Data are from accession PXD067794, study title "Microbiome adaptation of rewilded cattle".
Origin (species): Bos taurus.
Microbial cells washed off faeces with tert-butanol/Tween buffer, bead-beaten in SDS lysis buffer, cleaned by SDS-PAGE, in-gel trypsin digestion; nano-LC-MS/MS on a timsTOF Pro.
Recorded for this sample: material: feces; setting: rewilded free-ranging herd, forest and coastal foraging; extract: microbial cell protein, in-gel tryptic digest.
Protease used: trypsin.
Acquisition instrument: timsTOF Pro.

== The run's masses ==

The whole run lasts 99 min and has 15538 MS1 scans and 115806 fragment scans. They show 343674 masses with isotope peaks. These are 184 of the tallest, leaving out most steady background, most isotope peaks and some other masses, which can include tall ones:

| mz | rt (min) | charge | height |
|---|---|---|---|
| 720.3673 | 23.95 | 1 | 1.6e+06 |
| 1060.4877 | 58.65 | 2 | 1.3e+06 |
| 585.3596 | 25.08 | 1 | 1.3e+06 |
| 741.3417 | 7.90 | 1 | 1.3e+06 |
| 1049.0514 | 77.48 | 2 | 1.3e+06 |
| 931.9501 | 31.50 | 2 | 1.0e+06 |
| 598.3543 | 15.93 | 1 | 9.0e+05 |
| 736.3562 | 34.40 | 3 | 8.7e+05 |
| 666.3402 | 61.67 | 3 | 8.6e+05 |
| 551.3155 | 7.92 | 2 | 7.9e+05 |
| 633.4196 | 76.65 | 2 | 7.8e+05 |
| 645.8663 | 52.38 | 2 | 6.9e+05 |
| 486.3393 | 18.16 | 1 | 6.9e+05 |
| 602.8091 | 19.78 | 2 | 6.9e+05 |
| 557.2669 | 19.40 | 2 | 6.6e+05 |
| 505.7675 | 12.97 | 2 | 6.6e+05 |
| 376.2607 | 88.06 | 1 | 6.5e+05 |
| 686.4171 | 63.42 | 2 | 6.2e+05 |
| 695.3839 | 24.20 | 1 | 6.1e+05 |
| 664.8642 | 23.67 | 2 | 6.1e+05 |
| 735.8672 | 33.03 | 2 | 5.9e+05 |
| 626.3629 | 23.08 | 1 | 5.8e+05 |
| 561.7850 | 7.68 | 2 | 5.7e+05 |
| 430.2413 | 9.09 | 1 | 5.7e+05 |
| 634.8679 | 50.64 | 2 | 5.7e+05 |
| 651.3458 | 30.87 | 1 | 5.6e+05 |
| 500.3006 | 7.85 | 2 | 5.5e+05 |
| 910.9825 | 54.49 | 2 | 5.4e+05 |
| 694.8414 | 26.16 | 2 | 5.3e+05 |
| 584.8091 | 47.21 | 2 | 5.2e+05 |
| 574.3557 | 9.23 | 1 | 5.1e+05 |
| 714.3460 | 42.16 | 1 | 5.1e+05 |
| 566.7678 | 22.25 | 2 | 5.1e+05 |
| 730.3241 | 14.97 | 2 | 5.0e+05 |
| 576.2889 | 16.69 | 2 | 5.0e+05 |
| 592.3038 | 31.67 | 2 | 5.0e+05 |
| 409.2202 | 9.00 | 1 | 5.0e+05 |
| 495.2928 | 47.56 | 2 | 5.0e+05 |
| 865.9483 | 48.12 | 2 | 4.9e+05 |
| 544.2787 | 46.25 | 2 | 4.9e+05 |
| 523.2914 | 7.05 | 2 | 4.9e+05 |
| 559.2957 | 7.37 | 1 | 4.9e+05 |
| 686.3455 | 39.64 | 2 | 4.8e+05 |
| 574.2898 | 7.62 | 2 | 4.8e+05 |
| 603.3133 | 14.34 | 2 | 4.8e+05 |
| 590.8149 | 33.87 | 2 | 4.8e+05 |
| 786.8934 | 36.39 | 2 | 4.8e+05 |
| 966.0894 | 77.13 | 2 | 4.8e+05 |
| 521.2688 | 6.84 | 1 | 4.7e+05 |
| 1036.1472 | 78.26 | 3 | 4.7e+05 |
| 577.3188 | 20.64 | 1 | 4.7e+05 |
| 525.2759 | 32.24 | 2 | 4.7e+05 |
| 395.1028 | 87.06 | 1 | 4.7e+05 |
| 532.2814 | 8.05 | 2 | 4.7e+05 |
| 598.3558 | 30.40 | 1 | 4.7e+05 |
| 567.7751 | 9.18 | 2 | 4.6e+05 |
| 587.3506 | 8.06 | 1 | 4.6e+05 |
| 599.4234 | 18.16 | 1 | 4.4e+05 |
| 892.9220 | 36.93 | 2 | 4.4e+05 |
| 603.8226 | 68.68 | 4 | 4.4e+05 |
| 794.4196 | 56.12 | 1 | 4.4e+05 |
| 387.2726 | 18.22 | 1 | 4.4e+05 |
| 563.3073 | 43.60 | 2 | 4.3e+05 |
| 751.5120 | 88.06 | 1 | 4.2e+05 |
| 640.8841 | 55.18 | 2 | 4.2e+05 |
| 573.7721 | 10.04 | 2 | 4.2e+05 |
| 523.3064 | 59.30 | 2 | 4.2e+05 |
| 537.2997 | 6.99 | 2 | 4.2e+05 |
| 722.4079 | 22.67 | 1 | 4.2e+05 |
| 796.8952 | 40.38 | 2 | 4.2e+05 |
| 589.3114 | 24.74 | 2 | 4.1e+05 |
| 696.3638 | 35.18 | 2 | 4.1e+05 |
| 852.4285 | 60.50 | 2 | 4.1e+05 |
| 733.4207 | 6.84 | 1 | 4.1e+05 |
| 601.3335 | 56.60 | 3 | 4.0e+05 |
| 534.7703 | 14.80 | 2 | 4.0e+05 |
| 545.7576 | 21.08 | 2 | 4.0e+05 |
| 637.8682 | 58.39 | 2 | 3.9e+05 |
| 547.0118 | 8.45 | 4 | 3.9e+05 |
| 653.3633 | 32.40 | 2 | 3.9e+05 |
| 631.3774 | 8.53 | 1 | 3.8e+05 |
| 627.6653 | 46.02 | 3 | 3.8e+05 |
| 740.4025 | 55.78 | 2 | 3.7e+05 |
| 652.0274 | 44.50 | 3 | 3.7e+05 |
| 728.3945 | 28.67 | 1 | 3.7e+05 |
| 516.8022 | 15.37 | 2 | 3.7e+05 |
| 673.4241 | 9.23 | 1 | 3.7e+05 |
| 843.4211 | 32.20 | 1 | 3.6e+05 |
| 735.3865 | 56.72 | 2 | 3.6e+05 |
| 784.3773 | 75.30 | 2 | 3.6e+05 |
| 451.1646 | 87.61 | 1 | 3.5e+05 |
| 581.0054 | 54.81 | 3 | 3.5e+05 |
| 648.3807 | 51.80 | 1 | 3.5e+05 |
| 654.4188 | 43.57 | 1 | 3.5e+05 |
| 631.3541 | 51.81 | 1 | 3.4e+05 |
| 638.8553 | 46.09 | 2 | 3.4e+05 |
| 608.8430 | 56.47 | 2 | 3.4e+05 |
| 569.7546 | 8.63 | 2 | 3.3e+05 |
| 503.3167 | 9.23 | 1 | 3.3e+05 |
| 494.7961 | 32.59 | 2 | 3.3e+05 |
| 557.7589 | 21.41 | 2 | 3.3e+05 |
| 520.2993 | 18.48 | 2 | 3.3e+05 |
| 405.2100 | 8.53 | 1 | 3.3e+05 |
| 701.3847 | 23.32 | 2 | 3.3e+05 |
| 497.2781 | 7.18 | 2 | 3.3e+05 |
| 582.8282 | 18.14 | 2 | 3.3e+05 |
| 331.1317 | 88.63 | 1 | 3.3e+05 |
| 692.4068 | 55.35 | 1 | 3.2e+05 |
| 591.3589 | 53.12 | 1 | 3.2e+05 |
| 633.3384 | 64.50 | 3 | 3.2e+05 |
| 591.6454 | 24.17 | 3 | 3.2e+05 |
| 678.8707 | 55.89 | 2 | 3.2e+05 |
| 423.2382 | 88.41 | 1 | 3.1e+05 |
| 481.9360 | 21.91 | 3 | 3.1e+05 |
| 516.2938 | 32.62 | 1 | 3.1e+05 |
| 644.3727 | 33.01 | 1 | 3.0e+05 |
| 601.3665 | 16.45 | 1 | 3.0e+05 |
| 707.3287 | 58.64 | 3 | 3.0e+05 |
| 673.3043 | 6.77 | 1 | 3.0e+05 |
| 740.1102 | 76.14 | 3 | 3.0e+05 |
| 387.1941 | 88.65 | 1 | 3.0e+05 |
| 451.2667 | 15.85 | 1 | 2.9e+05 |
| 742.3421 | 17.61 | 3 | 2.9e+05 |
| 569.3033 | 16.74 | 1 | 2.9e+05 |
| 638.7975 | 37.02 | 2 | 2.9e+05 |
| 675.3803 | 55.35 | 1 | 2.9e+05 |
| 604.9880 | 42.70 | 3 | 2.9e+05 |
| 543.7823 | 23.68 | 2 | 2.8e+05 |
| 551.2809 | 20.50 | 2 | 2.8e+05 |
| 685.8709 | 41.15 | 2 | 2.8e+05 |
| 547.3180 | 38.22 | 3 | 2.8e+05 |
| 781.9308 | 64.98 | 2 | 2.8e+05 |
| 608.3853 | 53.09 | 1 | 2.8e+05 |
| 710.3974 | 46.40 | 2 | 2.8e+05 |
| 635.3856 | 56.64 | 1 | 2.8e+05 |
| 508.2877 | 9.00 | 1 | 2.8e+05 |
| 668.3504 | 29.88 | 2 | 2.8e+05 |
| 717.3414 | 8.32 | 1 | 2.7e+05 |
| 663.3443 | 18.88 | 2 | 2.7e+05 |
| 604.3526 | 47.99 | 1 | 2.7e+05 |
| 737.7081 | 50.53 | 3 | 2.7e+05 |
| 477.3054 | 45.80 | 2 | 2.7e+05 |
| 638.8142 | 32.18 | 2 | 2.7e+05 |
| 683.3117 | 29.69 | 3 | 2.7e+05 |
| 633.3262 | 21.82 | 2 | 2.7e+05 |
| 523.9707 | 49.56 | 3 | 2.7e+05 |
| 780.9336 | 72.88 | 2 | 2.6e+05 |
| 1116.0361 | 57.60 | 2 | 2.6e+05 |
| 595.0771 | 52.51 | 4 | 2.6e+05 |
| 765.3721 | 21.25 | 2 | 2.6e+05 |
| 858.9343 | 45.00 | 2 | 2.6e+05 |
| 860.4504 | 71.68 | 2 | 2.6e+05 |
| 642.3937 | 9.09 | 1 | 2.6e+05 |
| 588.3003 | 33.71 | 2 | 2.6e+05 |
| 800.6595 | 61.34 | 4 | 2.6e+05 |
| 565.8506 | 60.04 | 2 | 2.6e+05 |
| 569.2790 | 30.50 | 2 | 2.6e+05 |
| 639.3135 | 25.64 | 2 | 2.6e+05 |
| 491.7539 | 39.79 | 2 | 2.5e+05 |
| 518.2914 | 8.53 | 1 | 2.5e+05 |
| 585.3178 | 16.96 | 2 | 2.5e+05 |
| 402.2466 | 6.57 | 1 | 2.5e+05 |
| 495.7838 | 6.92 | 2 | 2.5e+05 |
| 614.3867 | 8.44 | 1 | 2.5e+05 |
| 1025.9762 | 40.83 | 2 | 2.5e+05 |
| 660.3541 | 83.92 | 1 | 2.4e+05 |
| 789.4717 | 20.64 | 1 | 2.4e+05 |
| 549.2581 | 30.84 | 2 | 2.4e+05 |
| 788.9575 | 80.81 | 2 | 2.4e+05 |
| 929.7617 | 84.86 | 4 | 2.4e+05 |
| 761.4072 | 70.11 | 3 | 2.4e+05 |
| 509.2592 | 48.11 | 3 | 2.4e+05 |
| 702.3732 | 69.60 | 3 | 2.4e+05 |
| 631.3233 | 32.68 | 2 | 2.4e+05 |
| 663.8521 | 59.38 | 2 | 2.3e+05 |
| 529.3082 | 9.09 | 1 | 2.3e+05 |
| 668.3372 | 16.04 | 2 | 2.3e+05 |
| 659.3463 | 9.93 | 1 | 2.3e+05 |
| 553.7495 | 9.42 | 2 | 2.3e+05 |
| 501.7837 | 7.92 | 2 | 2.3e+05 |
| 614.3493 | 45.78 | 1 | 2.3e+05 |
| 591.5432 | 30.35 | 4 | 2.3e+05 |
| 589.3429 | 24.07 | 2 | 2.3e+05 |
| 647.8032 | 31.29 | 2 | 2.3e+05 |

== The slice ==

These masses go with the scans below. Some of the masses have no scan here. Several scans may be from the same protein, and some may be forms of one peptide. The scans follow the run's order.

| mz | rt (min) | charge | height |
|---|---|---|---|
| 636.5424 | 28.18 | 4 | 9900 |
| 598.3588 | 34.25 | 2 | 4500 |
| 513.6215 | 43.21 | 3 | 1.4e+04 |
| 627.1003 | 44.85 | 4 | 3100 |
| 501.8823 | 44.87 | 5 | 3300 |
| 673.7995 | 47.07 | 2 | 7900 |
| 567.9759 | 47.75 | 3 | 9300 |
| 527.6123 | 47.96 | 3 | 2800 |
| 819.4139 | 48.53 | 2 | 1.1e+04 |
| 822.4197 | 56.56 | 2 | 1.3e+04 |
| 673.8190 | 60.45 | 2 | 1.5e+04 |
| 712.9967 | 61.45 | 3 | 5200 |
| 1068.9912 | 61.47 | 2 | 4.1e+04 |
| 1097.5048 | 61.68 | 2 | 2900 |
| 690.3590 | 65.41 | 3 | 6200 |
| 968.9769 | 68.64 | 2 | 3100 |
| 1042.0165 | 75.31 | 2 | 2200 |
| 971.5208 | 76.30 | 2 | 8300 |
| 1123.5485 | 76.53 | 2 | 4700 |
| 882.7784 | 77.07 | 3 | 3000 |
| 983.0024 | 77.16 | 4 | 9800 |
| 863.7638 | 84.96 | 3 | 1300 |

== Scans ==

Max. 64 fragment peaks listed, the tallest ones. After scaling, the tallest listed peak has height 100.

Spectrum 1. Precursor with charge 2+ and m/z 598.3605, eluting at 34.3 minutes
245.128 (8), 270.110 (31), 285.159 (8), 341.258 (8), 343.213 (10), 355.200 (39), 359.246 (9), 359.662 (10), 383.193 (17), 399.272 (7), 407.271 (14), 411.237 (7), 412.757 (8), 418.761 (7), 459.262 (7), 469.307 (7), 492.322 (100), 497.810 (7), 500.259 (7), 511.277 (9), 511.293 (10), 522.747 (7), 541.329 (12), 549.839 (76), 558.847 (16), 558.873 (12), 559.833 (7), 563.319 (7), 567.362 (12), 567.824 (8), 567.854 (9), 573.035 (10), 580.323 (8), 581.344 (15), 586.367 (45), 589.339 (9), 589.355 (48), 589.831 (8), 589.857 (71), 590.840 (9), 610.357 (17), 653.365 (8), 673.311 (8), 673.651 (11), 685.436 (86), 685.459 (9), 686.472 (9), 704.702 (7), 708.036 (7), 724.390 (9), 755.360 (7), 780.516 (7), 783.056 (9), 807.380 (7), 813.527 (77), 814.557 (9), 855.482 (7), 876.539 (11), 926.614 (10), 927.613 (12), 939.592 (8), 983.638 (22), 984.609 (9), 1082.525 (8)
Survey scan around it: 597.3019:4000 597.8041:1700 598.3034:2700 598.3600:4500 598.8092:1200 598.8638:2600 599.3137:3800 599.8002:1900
Identified fragments: {"y3 +IAR": 359.25, "y5 +NI": 586.37, "y6 +V": 685.44, "y7 +K": 813.53, "y7^2": 407.27, "y8 +L": 926.61, "y9 +G": 983.64, "y9^2": 492.32, "y10^2 +D": 549.84, "b3 +PDG": 270.11, "b4 +L": 383.19, "b5 +K": 511.29, "b6 +V": 610.36, "b7 +N": 724.39, "y10-17^2": 541.33, "a4": 355.20, "precursor-18^2": 589.36, "precursor-17^2": 589.86, "LKV internal": 341.26}
Plausible peptides:
1. PDGLKVNIIAR (99%)

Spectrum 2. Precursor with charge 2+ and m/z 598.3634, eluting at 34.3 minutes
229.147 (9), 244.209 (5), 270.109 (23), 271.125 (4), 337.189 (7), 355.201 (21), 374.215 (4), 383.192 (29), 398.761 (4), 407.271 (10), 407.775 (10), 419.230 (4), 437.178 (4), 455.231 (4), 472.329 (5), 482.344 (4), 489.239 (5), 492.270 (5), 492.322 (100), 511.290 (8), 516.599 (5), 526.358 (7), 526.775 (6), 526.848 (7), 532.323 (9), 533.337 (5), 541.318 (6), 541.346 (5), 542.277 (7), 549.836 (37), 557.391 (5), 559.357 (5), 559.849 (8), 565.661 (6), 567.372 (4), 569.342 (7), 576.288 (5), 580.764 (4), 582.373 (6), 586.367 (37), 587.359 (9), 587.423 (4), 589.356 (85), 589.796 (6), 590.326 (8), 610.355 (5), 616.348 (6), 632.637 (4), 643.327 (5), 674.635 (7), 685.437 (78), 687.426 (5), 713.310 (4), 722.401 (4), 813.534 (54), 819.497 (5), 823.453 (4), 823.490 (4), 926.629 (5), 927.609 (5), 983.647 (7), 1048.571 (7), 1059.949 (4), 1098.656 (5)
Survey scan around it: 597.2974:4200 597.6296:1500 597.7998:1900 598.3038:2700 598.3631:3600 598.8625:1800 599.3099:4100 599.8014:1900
Same precursor as scan 1 and at about the same time. The peaks in common include scan 1's y5, y6, y7, y7^2, y8, y9, y9^2 and y10^2.
Identified fragments: {"y4": 472.33, "y5 +N": 586.37, "y6 +V": 685.44, "y7 +K": 813.53, "y7^2": 407.27, "y8 +L": 926.63, "y9 +G": 983.65, "y9^2": 492.32, "y10 +D": 1098.66, "y10^2": 549.84, "b3 +PDG": 270.11, "b4 +L": 383.19, "b5 +K": 511.29, "b6 +V": 610.36, "y5-17": 569.34, "y7-17^2": 398.76, "y10-17^2": 541.32, "precursor-18^2": 589.36, "y7^2 iso1": 407.78}
Plausible peptides:
1. PDGLKVNIIAR (99%)

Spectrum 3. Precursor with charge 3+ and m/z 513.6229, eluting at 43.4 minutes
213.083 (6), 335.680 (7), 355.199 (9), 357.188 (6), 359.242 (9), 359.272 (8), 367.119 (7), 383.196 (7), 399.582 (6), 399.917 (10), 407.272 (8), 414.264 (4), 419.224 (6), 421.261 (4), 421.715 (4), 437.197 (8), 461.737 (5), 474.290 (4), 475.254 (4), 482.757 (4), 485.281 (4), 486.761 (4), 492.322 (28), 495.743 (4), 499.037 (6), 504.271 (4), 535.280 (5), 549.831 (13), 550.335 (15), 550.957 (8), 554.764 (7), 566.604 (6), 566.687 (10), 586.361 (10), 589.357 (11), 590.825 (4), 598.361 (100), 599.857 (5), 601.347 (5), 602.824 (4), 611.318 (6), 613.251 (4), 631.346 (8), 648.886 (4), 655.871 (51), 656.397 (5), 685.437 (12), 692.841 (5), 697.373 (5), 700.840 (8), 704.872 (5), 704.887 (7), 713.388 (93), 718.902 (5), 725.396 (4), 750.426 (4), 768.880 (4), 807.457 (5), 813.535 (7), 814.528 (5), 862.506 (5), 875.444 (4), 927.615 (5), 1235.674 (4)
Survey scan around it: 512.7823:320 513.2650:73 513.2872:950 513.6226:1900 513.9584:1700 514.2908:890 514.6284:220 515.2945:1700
Against scan 2, this peptide measures about 343.13 Da heavier. Shared peaks include that scan's y5, y6, y7, y7^2, y9^2 and y10^2. Shifted by that mass: that scan's b3 to 613.25 (b6 here).
Identified fragments: {"y3 +IAR": 359.24, "y5 +NI": 586.36, "y6 +V": 685.44, "y7 +K": 813.54, "y7^2": 407.27, "y9^2 +GL": 492.32, "y10^2 +D": 549.83, "y11^2 +P": 598.36, "y12^2 +D": 655.87, "y13^2 +D": 713.39, "b6": 613.25, "b11^2": 590.83, "y11-18^2": 589.36, "y13-17^2": 704.87, "y10^2 iso1": 550.34}
Plausible peptides:
1. IDDPDGLKVNIIAR (99%)

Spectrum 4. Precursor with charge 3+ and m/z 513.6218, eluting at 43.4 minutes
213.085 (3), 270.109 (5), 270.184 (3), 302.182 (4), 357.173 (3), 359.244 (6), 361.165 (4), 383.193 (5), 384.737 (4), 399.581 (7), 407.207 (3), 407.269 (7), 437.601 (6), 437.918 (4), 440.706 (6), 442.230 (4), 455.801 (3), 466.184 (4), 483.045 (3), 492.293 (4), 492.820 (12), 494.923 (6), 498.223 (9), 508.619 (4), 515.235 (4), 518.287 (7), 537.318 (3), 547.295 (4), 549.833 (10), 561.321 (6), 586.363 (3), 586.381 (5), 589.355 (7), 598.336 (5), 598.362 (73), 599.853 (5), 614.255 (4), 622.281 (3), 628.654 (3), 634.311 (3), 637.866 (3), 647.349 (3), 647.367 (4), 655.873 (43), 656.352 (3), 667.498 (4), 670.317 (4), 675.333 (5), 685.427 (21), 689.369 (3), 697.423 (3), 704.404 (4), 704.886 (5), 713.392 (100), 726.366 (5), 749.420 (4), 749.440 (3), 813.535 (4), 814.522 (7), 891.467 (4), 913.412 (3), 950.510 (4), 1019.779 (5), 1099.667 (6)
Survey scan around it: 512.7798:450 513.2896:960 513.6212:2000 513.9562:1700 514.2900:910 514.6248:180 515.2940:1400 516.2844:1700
Same precursor as scan 3 and at about the same time. Recurring here: that scan's y5, y6, y7, y7^2, y10^2, y11^2, y12^2 and y13^2.
Identified fragments: {"y3 +IAR": 359.24, "y5 +NI": 586.36, "y6 +V": 685.43, "y7 +K": 813.54, "y7^2": 407.27, "y10^2 +DGL": 549.83, "y11^2 +P": 598.36, "y12^2 +D": 655.87, "y13^2 +D": 713.39, "b12^2": 647.35, "y11-18^2": 589.36, "y12-17^2": 647.37, "y13-17^2": 704.89, "DP internal": 213.09, "PDG internal": 270.11, "PDGL internal": 383.19}
Plausible peptides:
1. IDDPDGLKVNIIAR (99%)

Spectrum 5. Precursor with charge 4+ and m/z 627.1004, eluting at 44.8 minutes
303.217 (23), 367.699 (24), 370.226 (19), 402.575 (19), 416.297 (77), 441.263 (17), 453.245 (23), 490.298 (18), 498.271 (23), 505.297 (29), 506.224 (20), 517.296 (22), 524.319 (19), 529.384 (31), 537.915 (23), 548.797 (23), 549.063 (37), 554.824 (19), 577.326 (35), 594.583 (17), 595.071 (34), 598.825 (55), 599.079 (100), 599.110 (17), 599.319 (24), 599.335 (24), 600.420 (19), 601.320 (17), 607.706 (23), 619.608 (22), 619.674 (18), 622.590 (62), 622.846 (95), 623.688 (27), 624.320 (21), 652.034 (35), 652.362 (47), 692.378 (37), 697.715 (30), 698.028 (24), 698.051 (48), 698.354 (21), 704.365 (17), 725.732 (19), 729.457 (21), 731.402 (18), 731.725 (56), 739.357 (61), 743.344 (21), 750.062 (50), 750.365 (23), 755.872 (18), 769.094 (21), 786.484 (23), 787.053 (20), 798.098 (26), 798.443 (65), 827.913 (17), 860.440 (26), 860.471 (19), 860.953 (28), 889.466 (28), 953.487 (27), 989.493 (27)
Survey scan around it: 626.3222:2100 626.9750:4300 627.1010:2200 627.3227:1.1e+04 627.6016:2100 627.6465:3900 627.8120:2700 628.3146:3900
Identified fragments: {"y2 +KR": 303.22, "y3 +L": 416.30, "y4 +I": 529.38, "y5 +A": 600.42, "y6 +E": 729.46, "y7 +G": 786.48, "y18^3": 652.03, "y19^3 +H": 697.72, "y20^3 +T": 731.40, "y20^4": 548.80, "y21^3 +L": 769.09, "y22^3 +S": 798.10, "b9^2": 505.30, "b10^2 +V": 554.82, "b10^3": 370.23, "b11^3 +P": 402.58, "b16^2": 860.44, "b18^2 +GE": 953.49, "precursor-18^4": 622.59, "precursor-17^4": 622.85, "y19^3 iso1": 698.05}
Plausible peptides:
1. ISLTHSLTRVPINDGN(+0.98)GEAILKR (70%)
2. ISLTHSLTRVPIN(+0.98)DGNGEAILKR (25%)
These differ only in where the modification sits.

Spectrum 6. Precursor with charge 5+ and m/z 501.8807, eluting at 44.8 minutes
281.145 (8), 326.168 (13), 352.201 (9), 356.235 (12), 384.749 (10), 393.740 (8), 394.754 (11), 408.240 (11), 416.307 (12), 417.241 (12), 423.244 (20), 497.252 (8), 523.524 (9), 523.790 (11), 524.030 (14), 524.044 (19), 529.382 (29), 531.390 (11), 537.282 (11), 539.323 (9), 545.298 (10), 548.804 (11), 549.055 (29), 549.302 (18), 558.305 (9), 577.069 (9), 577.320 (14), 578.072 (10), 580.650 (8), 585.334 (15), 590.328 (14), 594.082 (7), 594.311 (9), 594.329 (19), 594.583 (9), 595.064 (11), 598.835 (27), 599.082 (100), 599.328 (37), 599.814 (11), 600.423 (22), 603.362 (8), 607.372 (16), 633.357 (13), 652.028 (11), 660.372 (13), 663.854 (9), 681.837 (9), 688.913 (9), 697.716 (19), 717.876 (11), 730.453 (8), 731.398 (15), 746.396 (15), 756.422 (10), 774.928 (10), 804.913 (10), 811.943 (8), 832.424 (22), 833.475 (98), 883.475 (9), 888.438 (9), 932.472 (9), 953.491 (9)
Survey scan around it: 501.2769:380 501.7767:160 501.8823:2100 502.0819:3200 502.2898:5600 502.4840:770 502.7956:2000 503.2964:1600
Identified fragments: {"y4": 529.38, "y5 +A": 600.42, "y7^2 +GE": 393.74, "y10^2 +DGN(+0.98)": 537.28, "y11^2 +N": 594.31, "y16^3": 585.33, "y18^3 +SL": 652.03, "y19^3 +H": 697.72, "y20^3 +T": 731.40, "b11^2": 603.36, "b18^2": 953.49, "y6-18^2": 356.24}
Plausible peptides:
1. ISLTHSLTRVPINDGN(+0.98)GEAILKR (60%)
2. ISLTHSLTRVPIN(+0.98)DGNGEAILKR (20%)
3. none of these (20%)
These differ only in where the modification sits.

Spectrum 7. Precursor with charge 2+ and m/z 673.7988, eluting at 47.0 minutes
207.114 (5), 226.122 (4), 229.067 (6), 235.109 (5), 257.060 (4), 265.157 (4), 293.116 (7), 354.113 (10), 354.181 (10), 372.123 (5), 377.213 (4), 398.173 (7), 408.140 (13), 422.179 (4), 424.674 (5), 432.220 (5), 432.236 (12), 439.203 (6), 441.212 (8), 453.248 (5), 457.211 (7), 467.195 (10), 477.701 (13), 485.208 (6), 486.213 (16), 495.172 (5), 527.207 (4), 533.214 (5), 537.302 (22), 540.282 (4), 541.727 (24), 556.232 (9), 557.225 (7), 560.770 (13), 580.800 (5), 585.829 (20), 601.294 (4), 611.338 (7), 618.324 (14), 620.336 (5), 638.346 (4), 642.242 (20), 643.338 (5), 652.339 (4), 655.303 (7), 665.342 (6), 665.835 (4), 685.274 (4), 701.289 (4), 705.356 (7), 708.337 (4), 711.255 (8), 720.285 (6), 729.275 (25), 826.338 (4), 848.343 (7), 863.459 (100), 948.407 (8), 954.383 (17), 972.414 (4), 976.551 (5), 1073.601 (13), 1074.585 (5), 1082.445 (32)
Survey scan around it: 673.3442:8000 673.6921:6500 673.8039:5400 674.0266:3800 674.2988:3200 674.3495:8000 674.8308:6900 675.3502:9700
Identified fragments: {"y2 +VF": 265.16, "y5 +PQQ": 618.32, "y6 +S": 705.36, "b2 +AY": 235.11, "b3 +Y": 398.17, "b4 +E": 527.21, "b5 +D": 642.24, "b6 +S": 729.28, "b7 +P": 826.34, "b8 +Q": 954.38, "b9 +Q": 1082.45, "y5-17": 601.29, "b6-18": 711.26, "a2": 207.11, "PQQ internal": 354.18, "YED internal": 408.14, "SPQQ internal": 441.21, "PQQV internal": 453.25, "YEDS internal": 495.17}
Plausible peptides:
1. AYYEDSPQQVF (99%)

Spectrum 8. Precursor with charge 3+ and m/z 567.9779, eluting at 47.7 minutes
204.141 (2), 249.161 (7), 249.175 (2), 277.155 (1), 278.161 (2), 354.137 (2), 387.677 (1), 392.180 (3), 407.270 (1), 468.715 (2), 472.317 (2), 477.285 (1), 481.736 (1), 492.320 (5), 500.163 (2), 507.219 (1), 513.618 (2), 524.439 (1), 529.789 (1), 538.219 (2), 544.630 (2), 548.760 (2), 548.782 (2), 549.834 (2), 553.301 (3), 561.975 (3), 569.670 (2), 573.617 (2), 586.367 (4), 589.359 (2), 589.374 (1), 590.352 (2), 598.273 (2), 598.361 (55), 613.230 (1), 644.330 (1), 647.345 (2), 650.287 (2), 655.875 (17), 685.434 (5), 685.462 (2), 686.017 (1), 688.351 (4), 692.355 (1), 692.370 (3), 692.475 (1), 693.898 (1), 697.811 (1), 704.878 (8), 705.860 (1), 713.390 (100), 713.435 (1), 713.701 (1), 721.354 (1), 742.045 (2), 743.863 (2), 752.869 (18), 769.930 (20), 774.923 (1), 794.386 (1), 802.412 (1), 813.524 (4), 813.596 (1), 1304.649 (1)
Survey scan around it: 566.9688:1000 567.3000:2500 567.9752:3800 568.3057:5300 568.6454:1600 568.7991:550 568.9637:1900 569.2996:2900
Against scan 3, this peptide measures about 163.07 Da heavier. The peaks in common include that scan's y6, y7, y7^2, y9^2, y10^2, y11^2, y12^2 and y13^2.
Identified fragments: {"y4": 472.32, "y5 +N": 586.37, "y6 +V": 685.43, "y7 +K": 813.52, "y7^2": 407.27, "y9^2 +GL": 492.32, "y10^2 +D": 549.83, "y11^2 +P": 598.36, "y12^2 +D": 655.88, "y13^2 +D": 713.39, "y14^2 +I": 769.93, "b2 +YI": 277.16, "b3 +D": 392.18, "y11-18^2": 589.36, "y13-17^2": 704.88, "a2": 249.16, "precursor-18^3": 561.98}
Plausible peptides:
1. YIDDPDGLKVNIIAR (99%)

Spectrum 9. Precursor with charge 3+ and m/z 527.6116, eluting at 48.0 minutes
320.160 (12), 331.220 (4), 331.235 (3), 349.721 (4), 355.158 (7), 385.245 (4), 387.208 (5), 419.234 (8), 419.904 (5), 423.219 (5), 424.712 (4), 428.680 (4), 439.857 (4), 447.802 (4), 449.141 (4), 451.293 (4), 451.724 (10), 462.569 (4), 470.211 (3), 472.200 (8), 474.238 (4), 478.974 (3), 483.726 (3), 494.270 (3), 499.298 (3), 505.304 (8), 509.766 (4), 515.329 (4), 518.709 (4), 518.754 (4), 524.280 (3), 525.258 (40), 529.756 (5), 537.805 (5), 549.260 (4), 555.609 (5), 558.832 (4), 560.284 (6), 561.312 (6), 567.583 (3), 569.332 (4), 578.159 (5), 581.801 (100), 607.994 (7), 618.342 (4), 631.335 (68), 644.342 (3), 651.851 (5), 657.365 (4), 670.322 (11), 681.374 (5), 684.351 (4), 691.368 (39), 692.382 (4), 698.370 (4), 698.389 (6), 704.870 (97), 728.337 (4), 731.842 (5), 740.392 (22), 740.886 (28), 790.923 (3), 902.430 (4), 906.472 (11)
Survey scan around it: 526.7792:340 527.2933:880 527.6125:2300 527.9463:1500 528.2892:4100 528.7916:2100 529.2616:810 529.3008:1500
Identified fragments: {"y2 +RR": 331.22, "y7^2": 423.22, "y8^2 +G": 451.72, "y9^2 +F": 525.26, "y10^2 +I": 581.80, "y11^2 +V": 631.34, "y12^2 +F": 704.87, "y13^2 +A": 740.39, "b3 +TAF": 320.16, "b4 +V": 419.23, "y6-18": 728.34}
Plausible peptides:
1. TAFVIFGVQDGDRR (99%)

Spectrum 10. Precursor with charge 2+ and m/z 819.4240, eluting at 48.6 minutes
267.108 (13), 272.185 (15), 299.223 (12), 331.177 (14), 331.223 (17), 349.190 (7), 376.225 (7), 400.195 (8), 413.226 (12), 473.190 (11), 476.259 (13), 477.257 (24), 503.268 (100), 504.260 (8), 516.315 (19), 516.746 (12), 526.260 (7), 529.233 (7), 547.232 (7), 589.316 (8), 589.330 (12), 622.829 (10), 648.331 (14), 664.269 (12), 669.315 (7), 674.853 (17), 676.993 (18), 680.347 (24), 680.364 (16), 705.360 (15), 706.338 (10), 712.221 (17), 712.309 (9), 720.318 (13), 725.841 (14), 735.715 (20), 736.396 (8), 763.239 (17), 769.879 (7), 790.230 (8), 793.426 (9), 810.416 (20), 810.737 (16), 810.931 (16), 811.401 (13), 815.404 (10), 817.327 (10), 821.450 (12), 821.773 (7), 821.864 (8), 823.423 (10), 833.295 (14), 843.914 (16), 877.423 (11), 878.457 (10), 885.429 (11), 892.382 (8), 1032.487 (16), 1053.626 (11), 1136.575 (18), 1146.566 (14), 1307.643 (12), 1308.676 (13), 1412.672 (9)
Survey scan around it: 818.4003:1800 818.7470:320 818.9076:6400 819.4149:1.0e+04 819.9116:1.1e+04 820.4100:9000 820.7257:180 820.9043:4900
Identified fragments: {"y2 +RR": 331.22, "y4 +GD": 503.27, "b5": 476.26, "b6 +I": 589.33, "b7 +F": 736.40, "b8 +G": 793.43, "b13": 1307.64, "y8-17": 885.43, "y9-17": 1032.49, "y9-17^2": 516.75, "y11-17^2": 622.83, "precursor-18^2": 810.42}
Plausible peptides:
1. GTAFVIFGVQDGDRR (75%)
2. none of these (25%)

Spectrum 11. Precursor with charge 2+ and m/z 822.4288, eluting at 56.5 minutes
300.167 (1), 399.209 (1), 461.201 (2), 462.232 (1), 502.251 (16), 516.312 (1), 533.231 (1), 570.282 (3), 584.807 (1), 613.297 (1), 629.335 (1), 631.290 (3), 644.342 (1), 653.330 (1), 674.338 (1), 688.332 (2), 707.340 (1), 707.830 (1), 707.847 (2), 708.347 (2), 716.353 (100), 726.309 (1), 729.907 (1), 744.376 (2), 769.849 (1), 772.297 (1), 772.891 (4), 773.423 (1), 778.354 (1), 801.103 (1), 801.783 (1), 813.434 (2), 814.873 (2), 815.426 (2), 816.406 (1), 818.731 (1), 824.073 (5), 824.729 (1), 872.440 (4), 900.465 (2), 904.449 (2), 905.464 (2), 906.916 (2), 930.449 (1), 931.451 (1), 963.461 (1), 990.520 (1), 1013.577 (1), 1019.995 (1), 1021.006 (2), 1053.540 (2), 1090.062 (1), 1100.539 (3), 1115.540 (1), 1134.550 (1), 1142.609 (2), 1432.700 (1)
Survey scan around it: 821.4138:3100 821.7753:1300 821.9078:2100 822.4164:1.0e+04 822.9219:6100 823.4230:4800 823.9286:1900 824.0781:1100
Identified fragments: {"y4": 502.25, "y5 +E": 631.29, "y6 +L": 744.38, "y7 +Q": 872.44, "y9 +EV": 1100.54, "y12^2 +PSF": 716.35, "y13^2 +L": 772.89, "b8": 900.47, "b9 +L": 1013.58, "b10 +E": 1142.61, "y12-18^2": 707.34, "y12-17^2": 707.85, "precursor-18^2": 813.43, "PSFE internal": 461.20, "PSFEVQ internal": 688.33, "y12-17^2 iso1": 708.35}
Plausible peptides:
1. VLPSFEVQLEPEEK (99%)

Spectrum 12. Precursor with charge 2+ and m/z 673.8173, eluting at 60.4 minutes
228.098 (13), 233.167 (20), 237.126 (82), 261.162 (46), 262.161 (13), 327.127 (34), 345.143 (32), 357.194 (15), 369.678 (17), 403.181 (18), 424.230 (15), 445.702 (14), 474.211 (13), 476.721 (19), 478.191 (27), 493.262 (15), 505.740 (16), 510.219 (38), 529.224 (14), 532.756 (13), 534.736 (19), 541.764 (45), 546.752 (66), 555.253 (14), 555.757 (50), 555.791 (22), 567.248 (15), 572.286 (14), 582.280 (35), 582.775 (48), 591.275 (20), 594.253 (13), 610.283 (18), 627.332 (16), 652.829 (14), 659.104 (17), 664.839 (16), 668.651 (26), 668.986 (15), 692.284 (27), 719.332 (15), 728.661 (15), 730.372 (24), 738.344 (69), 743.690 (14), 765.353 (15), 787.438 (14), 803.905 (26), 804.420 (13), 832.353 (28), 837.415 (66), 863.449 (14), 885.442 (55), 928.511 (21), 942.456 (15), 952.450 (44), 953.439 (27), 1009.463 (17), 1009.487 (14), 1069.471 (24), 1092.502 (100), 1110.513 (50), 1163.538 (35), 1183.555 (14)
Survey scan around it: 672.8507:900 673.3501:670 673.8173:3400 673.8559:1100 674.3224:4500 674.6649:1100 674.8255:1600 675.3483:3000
Identified fragments: {"y2 +AF": 237.13, "y5 +DGT": 510.22, "b2 +FL": 261.16, "b3 +Y": 424.23, "b5 +GE": 610.28, "b6 +Q": 738.34, "b7 +V": 837.42, "b8 +D": 952.45, "b9 +G": 1009.46, "b10 +T": 1110.51, "y6-18": 591.28, "y7-18": 719.33, "b10-18": 1092.50, "b11-18": 1163.54, "a2": 233.17, "DGTA internal": 345.14, "YGEQ internal": 478.19}
Plausible peptides:
1. FLYGEQVDGTAF (99%)

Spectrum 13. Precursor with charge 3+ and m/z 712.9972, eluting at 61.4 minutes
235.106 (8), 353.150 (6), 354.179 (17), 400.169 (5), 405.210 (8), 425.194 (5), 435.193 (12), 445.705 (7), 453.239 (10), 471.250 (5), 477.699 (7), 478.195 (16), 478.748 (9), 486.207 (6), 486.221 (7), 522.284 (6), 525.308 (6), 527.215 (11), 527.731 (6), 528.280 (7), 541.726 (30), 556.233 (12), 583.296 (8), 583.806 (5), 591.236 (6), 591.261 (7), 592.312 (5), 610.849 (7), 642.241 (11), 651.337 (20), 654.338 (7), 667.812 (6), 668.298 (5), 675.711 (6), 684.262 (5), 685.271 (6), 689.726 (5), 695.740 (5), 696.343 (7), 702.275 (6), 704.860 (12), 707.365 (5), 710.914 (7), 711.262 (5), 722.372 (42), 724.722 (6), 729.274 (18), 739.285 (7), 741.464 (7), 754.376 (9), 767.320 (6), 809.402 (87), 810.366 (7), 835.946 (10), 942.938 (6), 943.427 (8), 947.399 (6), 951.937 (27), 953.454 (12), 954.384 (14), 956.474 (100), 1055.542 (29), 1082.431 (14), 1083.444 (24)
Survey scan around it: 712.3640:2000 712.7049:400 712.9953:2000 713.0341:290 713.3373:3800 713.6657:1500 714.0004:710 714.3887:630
Relative to scan 7, the neutral mass is about 790.39 Da heavier. Shared peaks include scan 7's b2, b4, b5, b6, b8 and b9. Shifted by that mass: that scan's y2 to 1055.54 (y9 here).
Identified fragments: {"y4": 522.28, "y5 +E": 651.34, "y6 +A": 722.37, "y7 +S": 809.40, "y7^2": 405.21, "y8 +F": 956.47, "y8^2": 478.75, "y9 +V": 1055.54, "y9^2": 528.28, "y10^2 +Q": 592.31, "y12^2 +PQ": 704.86, "y16^2": 951.94, "b2 +AY": 235.11, "b4 +YE": 527.22, "b5 +D": 642.24, "b6 +S": 729.27, "b8 +PQ": 954.38, "b9 +Q": 1082.43, "y10-18^2": 583.30, "y12-17^2": 696.34, "y16-18^2": 942.94, "y16-17^2": 943.43, "b6-18": 711.26, "PQQ internal": 354.18}
Plausible peptides:
1. AYYEDSPQQVFSAEFEVK (99%)

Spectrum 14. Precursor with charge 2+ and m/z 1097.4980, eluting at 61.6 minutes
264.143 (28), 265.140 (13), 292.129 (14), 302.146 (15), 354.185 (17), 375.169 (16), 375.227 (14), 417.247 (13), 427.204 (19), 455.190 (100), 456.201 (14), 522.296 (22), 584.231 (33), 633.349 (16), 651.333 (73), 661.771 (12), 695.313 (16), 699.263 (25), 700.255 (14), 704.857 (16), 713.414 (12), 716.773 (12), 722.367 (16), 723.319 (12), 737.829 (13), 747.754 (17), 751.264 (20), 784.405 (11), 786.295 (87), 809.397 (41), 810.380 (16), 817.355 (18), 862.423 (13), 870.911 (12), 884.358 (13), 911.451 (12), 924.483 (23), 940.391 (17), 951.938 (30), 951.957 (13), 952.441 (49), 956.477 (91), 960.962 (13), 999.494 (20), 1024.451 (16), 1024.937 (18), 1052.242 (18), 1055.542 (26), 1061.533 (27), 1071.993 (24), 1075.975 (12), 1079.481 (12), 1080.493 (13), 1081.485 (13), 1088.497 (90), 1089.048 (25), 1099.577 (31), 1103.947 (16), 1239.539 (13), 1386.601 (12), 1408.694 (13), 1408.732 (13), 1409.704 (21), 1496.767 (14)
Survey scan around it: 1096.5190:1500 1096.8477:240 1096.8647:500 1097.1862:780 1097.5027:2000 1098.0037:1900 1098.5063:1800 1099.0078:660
Relative to scan 13, the neutral mass is about 57.01 Da heavier. The peaks in common include scan 13's y4, y5, y6, y7, y8, y9, y12^2 and y16^2. Moved by the same mass: scan 13's b4 to 584.23, b5 to 699.26, b6 to 786.30.
Identified fragments: {"y3 +EVK": 375.23, "y4 +F": 522.30, "y5 +E": 651.33, "y6 +A": 722.37, "y7 +S": 809.40, "y8 +F": 956.48, "y9 +V": 1055.54, "y12 +PQQ": 1408.69, "y12^2": 704.86, "y16^2": 951.94, "b2 +(+57.02)-AY": 292.13, "b3 +Y": 455.19, "b4 +E": 584.23, "b5 +D": 699.26, "b6 +S": 786.30, "y17-18^2": 1024.45, "a3": 427.20, "precursor-18^2": 1088.50, "y16^2 iso1": 952.44, "y12 iso1": 1409.70}
Plausible peptides:
1. (+57.02)-AYYEDSPQQVFSAEFEVK (75%)
2. none of these (25%)

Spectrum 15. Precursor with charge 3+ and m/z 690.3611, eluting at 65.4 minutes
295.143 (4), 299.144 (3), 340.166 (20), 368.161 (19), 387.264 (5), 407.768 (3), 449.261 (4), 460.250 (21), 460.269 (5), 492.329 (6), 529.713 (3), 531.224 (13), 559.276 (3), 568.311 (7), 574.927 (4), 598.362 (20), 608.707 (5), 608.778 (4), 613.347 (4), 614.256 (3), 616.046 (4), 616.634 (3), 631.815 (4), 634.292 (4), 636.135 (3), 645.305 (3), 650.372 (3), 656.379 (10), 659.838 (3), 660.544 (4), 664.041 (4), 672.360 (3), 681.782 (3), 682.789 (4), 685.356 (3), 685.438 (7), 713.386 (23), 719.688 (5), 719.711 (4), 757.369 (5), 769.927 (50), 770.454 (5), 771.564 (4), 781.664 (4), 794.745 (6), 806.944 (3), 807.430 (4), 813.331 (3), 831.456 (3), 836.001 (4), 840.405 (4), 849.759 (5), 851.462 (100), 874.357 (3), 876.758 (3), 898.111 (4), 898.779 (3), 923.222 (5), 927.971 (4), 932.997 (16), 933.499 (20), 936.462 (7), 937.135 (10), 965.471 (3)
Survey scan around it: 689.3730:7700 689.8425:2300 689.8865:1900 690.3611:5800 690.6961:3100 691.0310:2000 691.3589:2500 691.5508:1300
Identified fragments: {"y6": 685.44, "y9^2 +GLK": 492.33, "y11^2 +PD": 598.36, "y13^2 +DD": 713.39, "y14^2 +I": 769.93, "y15^2 +Y": 851.46, "y16^2 +Y": 933.00, "b2 +(+57.02)-FY": 368.16, "b3 +Y": 531.22, "b6 +IDD": 874.36, "a2": 340.17, "y16^2 iso1": 933.50}
Plausible peptides:
1. (+57.02)-FYYIDDPDGLKVNIIAR (40%)
2. none of these (60%)

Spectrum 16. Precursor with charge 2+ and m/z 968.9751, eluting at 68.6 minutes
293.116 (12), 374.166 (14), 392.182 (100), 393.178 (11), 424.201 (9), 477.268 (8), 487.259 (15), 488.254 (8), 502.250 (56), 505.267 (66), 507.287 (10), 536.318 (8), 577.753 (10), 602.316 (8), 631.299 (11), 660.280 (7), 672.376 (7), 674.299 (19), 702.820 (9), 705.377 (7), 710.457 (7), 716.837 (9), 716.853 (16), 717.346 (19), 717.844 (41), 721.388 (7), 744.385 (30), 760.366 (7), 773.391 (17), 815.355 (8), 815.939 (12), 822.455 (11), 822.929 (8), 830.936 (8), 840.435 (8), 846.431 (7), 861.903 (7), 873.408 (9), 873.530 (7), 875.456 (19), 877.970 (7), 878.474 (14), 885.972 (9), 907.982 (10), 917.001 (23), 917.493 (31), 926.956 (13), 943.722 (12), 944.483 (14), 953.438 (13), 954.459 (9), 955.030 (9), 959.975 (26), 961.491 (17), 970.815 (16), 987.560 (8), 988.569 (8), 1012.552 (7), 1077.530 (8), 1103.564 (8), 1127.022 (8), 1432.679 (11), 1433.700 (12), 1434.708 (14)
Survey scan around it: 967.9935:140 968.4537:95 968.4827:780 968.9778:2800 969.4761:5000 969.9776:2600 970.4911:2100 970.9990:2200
Against scan 11, this peptide measures about 293.09 Da heavier. The peaks in common include that scan's y4, y5 and y6.
Identified fragments: {"y4": 502.25, "y5 +E": 631.30, "y6 +L": 744.39, "y7 +Q(+0.98)": 873.41, "y12": 1432.68, "y12^2": 716.85, "y13^2 +L": 773.39, "y14^2 +V": 822.93, "b2 +EY": 293.12, "b3 +V": 392.18, "b4 +L": 505.27, "b5 +P": 602.32, "b3-18": 374.17, "b4-18": 487.26, "precursor-18^2": 959.98}
Plausible peptides:
1. EYVLPSFEVQ(+0.98)LEPEEK (95%)

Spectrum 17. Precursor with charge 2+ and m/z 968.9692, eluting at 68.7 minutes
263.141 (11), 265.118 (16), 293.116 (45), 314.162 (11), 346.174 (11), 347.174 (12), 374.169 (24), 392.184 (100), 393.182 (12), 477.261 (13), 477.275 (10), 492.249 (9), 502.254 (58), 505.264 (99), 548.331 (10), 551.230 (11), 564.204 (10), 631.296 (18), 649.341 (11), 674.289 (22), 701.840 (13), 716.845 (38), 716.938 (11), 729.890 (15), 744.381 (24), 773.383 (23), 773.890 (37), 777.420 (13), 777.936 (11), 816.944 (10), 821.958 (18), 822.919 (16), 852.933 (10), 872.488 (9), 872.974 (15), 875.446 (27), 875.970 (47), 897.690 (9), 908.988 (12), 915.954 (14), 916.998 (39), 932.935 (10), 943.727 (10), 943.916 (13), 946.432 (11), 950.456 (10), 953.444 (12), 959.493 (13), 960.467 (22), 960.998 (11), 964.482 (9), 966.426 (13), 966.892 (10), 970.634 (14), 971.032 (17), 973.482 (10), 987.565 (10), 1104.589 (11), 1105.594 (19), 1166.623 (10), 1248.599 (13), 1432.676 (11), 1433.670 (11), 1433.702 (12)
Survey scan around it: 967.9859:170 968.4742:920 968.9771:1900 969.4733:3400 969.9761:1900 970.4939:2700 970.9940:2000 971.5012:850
Same precursor as scan 16 and at about the same time. Shared peaks include scan 16's b4, y4, y5, y6, y12, y12^2, y13^2 and y14^2.
Identified fragments: {"y4": 502.25, "y5 +E": 631.30, "y6 +L": 744.38, "y10": 1248.60, "y12 +PS": 1432.68, "y12^2": 716.85, "y13^2 +L": 773.38, "y14^2 +V": 822.92, "b2 +EY": 293.12, "b3 +V": 392.18, "b4 +L": 505.26, "b3-18": 374.17, "a2": 265.12, "precursor-17^2": 960.47, "YV internal": 263.14, "y13^2 iso1": 773.89, "y12 iso1": 1433.67}
Plausible peptides:
1. EYVLPSFEVQ(+0.98)LEPEEK (65%)
2. none of these (35%)

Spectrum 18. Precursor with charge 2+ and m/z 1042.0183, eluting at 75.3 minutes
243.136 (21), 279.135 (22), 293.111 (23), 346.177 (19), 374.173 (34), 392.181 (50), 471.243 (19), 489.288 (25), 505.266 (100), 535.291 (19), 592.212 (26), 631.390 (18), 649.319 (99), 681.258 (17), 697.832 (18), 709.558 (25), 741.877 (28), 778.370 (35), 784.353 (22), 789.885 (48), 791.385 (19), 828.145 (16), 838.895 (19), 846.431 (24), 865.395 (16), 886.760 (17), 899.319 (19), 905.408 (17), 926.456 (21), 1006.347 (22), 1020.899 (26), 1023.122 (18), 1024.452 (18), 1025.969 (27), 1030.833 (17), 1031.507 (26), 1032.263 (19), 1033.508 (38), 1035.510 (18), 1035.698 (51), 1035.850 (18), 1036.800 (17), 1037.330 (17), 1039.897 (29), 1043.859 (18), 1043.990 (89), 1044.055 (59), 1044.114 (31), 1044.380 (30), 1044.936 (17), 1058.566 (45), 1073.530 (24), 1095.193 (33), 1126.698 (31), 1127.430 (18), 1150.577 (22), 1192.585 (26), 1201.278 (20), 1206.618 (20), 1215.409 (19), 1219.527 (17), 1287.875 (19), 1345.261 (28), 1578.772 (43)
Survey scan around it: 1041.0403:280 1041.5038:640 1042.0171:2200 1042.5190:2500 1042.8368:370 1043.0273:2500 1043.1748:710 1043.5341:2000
Against scan 16, this peptide measures about 146.09 Da heavier. Shared peaks include scan 16's b2, b3 and b4. Moved by the same mass, divided by the ion's charge: that scan's y12 to 1578.77 (y13 here), y12^2 to 789.89 (y13^2 here), y13^2 to 846.43 (y14^2 here).
Identified fragments: {"y5": 649.32, "y6 +E": 778.37, "y13": 1578.77, "y13^2": 789.89, "y14^2 +L": 846.43, "b2 +EY": 293.11, "b3 +V": 392.18, "b4 +L": 505.27, "b10": 1192.59, "b3-18": 374.17, "precursor-17^2": 1033.51}
Plausible peptides:
1. EYVLPSFEVQLEPEEKF (90%)

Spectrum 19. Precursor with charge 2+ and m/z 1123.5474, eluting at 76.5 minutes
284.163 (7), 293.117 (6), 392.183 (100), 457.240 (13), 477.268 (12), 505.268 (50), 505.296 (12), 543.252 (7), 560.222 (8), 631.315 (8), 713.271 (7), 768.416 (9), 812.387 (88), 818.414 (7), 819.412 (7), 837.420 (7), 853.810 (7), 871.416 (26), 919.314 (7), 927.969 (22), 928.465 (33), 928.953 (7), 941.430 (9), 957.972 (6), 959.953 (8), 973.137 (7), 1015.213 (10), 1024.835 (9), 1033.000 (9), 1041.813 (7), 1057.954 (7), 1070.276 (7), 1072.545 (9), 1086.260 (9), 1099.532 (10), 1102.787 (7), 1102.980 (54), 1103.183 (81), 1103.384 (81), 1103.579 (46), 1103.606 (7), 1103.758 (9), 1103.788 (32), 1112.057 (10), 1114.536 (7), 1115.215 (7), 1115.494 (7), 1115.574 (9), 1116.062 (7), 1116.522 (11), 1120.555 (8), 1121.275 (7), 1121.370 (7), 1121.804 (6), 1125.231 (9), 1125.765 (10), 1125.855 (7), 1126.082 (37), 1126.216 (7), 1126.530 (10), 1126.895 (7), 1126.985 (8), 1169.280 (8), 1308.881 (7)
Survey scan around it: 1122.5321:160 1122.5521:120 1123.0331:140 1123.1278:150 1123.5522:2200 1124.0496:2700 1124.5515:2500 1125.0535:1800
Relative to scan 18, the neutral mass is about 163.06 Da heavier. The peaks in common include scan 18's b2, b3 and b4. Moved by the same mass, divided by the ion's charge: that scan's y5 to 812.39 (y6 here), y6 to 941.43 (y7 here), y13^2 to 871.42 (y14^2 here), y14^2 to 927.97 (y15^2 here).
Identified fragments: {"y3 +KFY": 457.24, "y6 +PEE": 812.39, "y7 +E": 941.43, "y14^2": 871.42, "y15^2 +L": 927.97, "b2 +EY": 293.12, "b3 +V": 392.18, "b4 +L": 505.27, "b17^2": 1033.00, "b7-18": 818.41, "precursor-18^2": 1114.54, "PEEKF internal": 631.32, "b7-18 iso1": 819.41, "y15^2 iso1": 928.47}
Plausible peptides:
1. EYVLPSFEVQLEPEEKFY (65%)
2. none of these (35%)

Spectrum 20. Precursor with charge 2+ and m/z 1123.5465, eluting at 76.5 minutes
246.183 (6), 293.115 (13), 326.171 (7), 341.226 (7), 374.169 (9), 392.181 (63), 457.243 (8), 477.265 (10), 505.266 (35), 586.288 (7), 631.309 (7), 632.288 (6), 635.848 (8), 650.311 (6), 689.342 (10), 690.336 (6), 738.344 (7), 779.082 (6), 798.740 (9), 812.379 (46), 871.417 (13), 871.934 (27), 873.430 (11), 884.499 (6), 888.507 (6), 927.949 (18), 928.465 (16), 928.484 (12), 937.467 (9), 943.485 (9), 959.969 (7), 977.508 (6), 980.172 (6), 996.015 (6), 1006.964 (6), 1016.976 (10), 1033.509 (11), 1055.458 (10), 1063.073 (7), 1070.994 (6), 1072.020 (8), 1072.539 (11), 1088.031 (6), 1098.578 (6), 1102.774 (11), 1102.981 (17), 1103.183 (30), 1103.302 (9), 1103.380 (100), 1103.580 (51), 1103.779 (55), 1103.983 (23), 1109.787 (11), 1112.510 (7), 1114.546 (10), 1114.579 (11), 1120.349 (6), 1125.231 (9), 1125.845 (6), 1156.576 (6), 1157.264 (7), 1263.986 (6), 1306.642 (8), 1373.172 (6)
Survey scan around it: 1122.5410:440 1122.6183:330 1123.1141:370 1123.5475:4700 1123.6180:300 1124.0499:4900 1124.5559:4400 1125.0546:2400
Relative to scan 18, the neutral mass is about 163.06 Da heavier. The peaks in common include that scan's b2, b3 and b4. Shifted by that mass, divided by the ion's charge: that scan's y5 to 812.38 (y6 here), y13^2 to 871.42 (y14^2 here), y14^2 to 927.95 (y15^2 here).
Identified fragments: {"y3 +KFY": 457.24, "y4 +E": 586.29, "y6 +PE": 812.38, "y14^2": 871.42, "y15^2 +L": 927.95, "y16^2 +V": 977.51, "b2 +EY": 293.12, "b3 +V": 392.18, "b4 +L": 505.27, "b6 +PS": 689.34, "b3-18": 374.17, "precursor-18^2": 1114.55, "PEEKF internal": 631.31}
Plausible peptides:
1. EYVLPSFEVQLEPEEKFY (85%)
2. none of these (15%)

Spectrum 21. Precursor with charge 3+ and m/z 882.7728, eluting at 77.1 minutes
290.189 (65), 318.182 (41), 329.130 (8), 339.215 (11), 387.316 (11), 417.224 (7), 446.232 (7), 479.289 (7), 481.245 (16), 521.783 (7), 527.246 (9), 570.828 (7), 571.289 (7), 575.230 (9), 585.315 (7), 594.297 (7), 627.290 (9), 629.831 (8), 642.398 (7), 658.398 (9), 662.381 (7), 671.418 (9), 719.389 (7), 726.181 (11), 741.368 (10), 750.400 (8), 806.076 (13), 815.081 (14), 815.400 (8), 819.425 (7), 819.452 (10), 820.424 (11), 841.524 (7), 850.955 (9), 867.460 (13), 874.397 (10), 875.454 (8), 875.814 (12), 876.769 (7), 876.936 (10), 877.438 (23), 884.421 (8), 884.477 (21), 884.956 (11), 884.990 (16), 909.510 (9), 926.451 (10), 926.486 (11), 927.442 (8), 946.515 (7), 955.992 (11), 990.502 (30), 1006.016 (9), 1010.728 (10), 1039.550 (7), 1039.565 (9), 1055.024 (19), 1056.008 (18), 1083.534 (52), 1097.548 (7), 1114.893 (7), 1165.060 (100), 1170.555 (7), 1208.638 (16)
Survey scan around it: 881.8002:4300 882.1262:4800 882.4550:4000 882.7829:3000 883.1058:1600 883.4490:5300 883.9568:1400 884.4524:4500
Identified fragments: {"y15^2": 819.43, "y16^2 +D": 876.94, "y18^2 +QV": 990.50, "y19^2 +E": 1055.02, "y20^2 +G": 1083.53, "y21^2 +Y": 1165.06, "b2 +(+57.02)-FL": 318.18, "b3 +Y": 481.25, "a2": 290.19, "precursor-18^3": 876.77}
Plausible peptides:
1. (+57.02)-FLYGEQVDGTAFVIFGVQDGDRR (35%)
2. none of these (65%)

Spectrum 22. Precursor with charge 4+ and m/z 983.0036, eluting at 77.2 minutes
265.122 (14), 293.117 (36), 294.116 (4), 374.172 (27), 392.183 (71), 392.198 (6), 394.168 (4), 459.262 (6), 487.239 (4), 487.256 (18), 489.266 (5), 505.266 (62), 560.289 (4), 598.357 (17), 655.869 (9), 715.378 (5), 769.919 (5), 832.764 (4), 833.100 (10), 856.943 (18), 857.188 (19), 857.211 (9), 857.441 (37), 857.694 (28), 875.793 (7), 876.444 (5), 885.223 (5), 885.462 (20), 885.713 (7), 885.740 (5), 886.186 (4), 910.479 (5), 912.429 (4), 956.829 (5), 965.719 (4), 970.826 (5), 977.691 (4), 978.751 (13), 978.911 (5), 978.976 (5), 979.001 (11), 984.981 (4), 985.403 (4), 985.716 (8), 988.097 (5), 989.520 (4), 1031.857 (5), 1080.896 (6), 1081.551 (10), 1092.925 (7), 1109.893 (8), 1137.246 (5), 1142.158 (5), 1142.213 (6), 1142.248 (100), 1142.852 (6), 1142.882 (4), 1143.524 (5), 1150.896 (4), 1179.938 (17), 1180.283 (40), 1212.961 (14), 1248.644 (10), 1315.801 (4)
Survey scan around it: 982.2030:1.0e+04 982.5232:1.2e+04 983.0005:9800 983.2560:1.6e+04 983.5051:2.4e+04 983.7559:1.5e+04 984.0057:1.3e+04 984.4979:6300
Relative to scan 20, the neutral mass is about 1682.91 Da heavier. Recurring here: that scan's b2, b3 and b4.
Identified fragments: {"y11^2": 598.36, "y12^2 +D": 655.87, "y14^2 +ID": 769.92, "y26^3": 1031.86, "y27^3 +F": 1080.90, "y28^3 +S": 1109.89, "y29^3 +P": 1142.25, "y30^3 +L": 1179.94, "y31^3 +V": 1212.96, "b2 +EY": 293.12, "b3 +V": 392.18, "b4 +L": 505.27, "b3-18": 374.17, "b4-18": 487.26, "a2": 265.12, "precursor-17^4": 978.75, "precursor-17^4 iso1": 979.00, "y30^3 iso1": 1180.28}
Plausible peptides:
1. EYVLPSFEVQLEPEEKFYYIDDPDGLKVNIIAR (90%)

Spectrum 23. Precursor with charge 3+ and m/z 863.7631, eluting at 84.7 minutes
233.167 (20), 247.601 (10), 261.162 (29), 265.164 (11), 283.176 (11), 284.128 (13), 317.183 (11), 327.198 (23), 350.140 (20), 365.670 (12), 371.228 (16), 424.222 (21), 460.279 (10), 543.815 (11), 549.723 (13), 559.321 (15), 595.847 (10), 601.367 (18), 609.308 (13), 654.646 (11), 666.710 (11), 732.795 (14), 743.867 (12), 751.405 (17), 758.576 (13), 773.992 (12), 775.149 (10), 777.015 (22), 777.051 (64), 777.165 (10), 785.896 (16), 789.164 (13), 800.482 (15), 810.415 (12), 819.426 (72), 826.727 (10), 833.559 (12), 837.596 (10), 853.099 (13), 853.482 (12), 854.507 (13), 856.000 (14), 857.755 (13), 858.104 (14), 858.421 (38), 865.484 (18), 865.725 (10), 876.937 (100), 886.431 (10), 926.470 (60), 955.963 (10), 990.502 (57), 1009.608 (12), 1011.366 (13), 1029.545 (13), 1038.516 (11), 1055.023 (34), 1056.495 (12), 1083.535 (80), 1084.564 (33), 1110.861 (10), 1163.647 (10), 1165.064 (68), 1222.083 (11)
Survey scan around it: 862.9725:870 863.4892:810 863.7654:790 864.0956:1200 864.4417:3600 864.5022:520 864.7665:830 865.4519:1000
Identified fragments: {"y15^2": 819.43, "y16^2 +D": 876.94, "y17^2 +V": 926.47, "y18^2 +Q": 990.50, "y19^2 +E": 1055.02, "y20^2 +G": 1083.54, "y21^2 +Y": 1165.06, "y21^3": 777.05, "b2 +FL": 261.16, "b3 +Y": 424.22, "y15-18^2": 810.42, "a2": 233.17, "precursor-18^3": 857.76}
Plausible peptides:
1. FLYGEQVDGTAFVIFGVQDGDRR (90%)

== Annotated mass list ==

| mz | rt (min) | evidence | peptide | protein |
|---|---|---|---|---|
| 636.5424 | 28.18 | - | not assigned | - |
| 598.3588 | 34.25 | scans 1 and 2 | PDGLKVNIIAR | C3 |
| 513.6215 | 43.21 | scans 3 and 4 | IDDPDGLKVNIIAR | C3 |
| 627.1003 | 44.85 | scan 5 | ISLTHSLTRVPINDGN(+0.98)GEAILKR (site uncertain) | C3 |
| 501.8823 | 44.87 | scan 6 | ISLTHSLTRVPINDGN(+0.98)GEAILKR (uncertain) | C3, if the peptide is right |
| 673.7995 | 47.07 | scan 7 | AYYEDSPQQVF | C3 |
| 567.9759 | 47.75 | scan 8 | YIDDPDGLKVNIIAR | C3 |
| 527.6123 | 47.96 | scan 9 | TAFVIFGVQDGDRR | C3 |
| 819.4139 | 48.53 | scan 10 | GTAFVIFGVQDGDRR (uncertain) | C3, if the peptide is right |
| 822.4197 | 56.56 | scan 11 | VLPSFEVQLEPEEK | C3 |
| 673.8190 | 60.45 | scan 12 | FLYGEQVDGTAF | C3 |
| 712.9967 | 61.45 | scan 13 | AYYEDSPQQVFSAEFEVK | C3 |
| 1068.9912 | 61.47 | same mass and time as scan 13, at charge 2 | AYYEDSPQQVFSAEFEVK | C3 |
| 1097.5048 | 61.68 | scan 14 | (+57.02)-AYYEDSPQQVFSAEFEVK (uncertain) | C3, if the peptide is right |
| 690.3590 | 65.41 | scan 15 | (+57.02)-FYYIDDPDGLKVNIIAR (only a guess) | C3, if the peptide is right |
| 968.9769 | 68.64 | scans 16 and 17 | EYVLPSFEVQ(+0.98)LEPEEK | C3 |
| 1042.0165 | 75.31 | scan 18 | EYVLPSFEVQLEPEEKF | C3 |
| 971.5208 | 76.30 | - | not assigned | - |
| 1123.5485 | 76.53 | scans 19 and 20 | EYVLPSFEVQLEPEEKFY | C3 |
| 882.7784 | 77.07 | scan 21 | (+57.02)-FLYGEQVDGTAFVIFGVQDGDRR (only a guess) | C3, if the peptide is right |
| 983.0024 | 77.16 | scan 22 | EYVLPSFEVQLEPEEKFYYIDDPDGLKVNIIAR | C3 |
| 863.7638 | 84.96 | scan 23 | FLYGEQVDGTAFVIFGVQDGDRR | C3 |

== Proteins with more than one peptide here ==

- Scans 1, 2, 3, 4, 5, 7, 8, 9, 11, 12, 13, 16, 18, 20, 22 and 23: 14 peptides of Complement C3 (C3, Q2UVX4). These scans cover residues 207-303 of its 1661 residues. Scans 6, 10, 14, 15, 17, 19 and 21 may belong here too.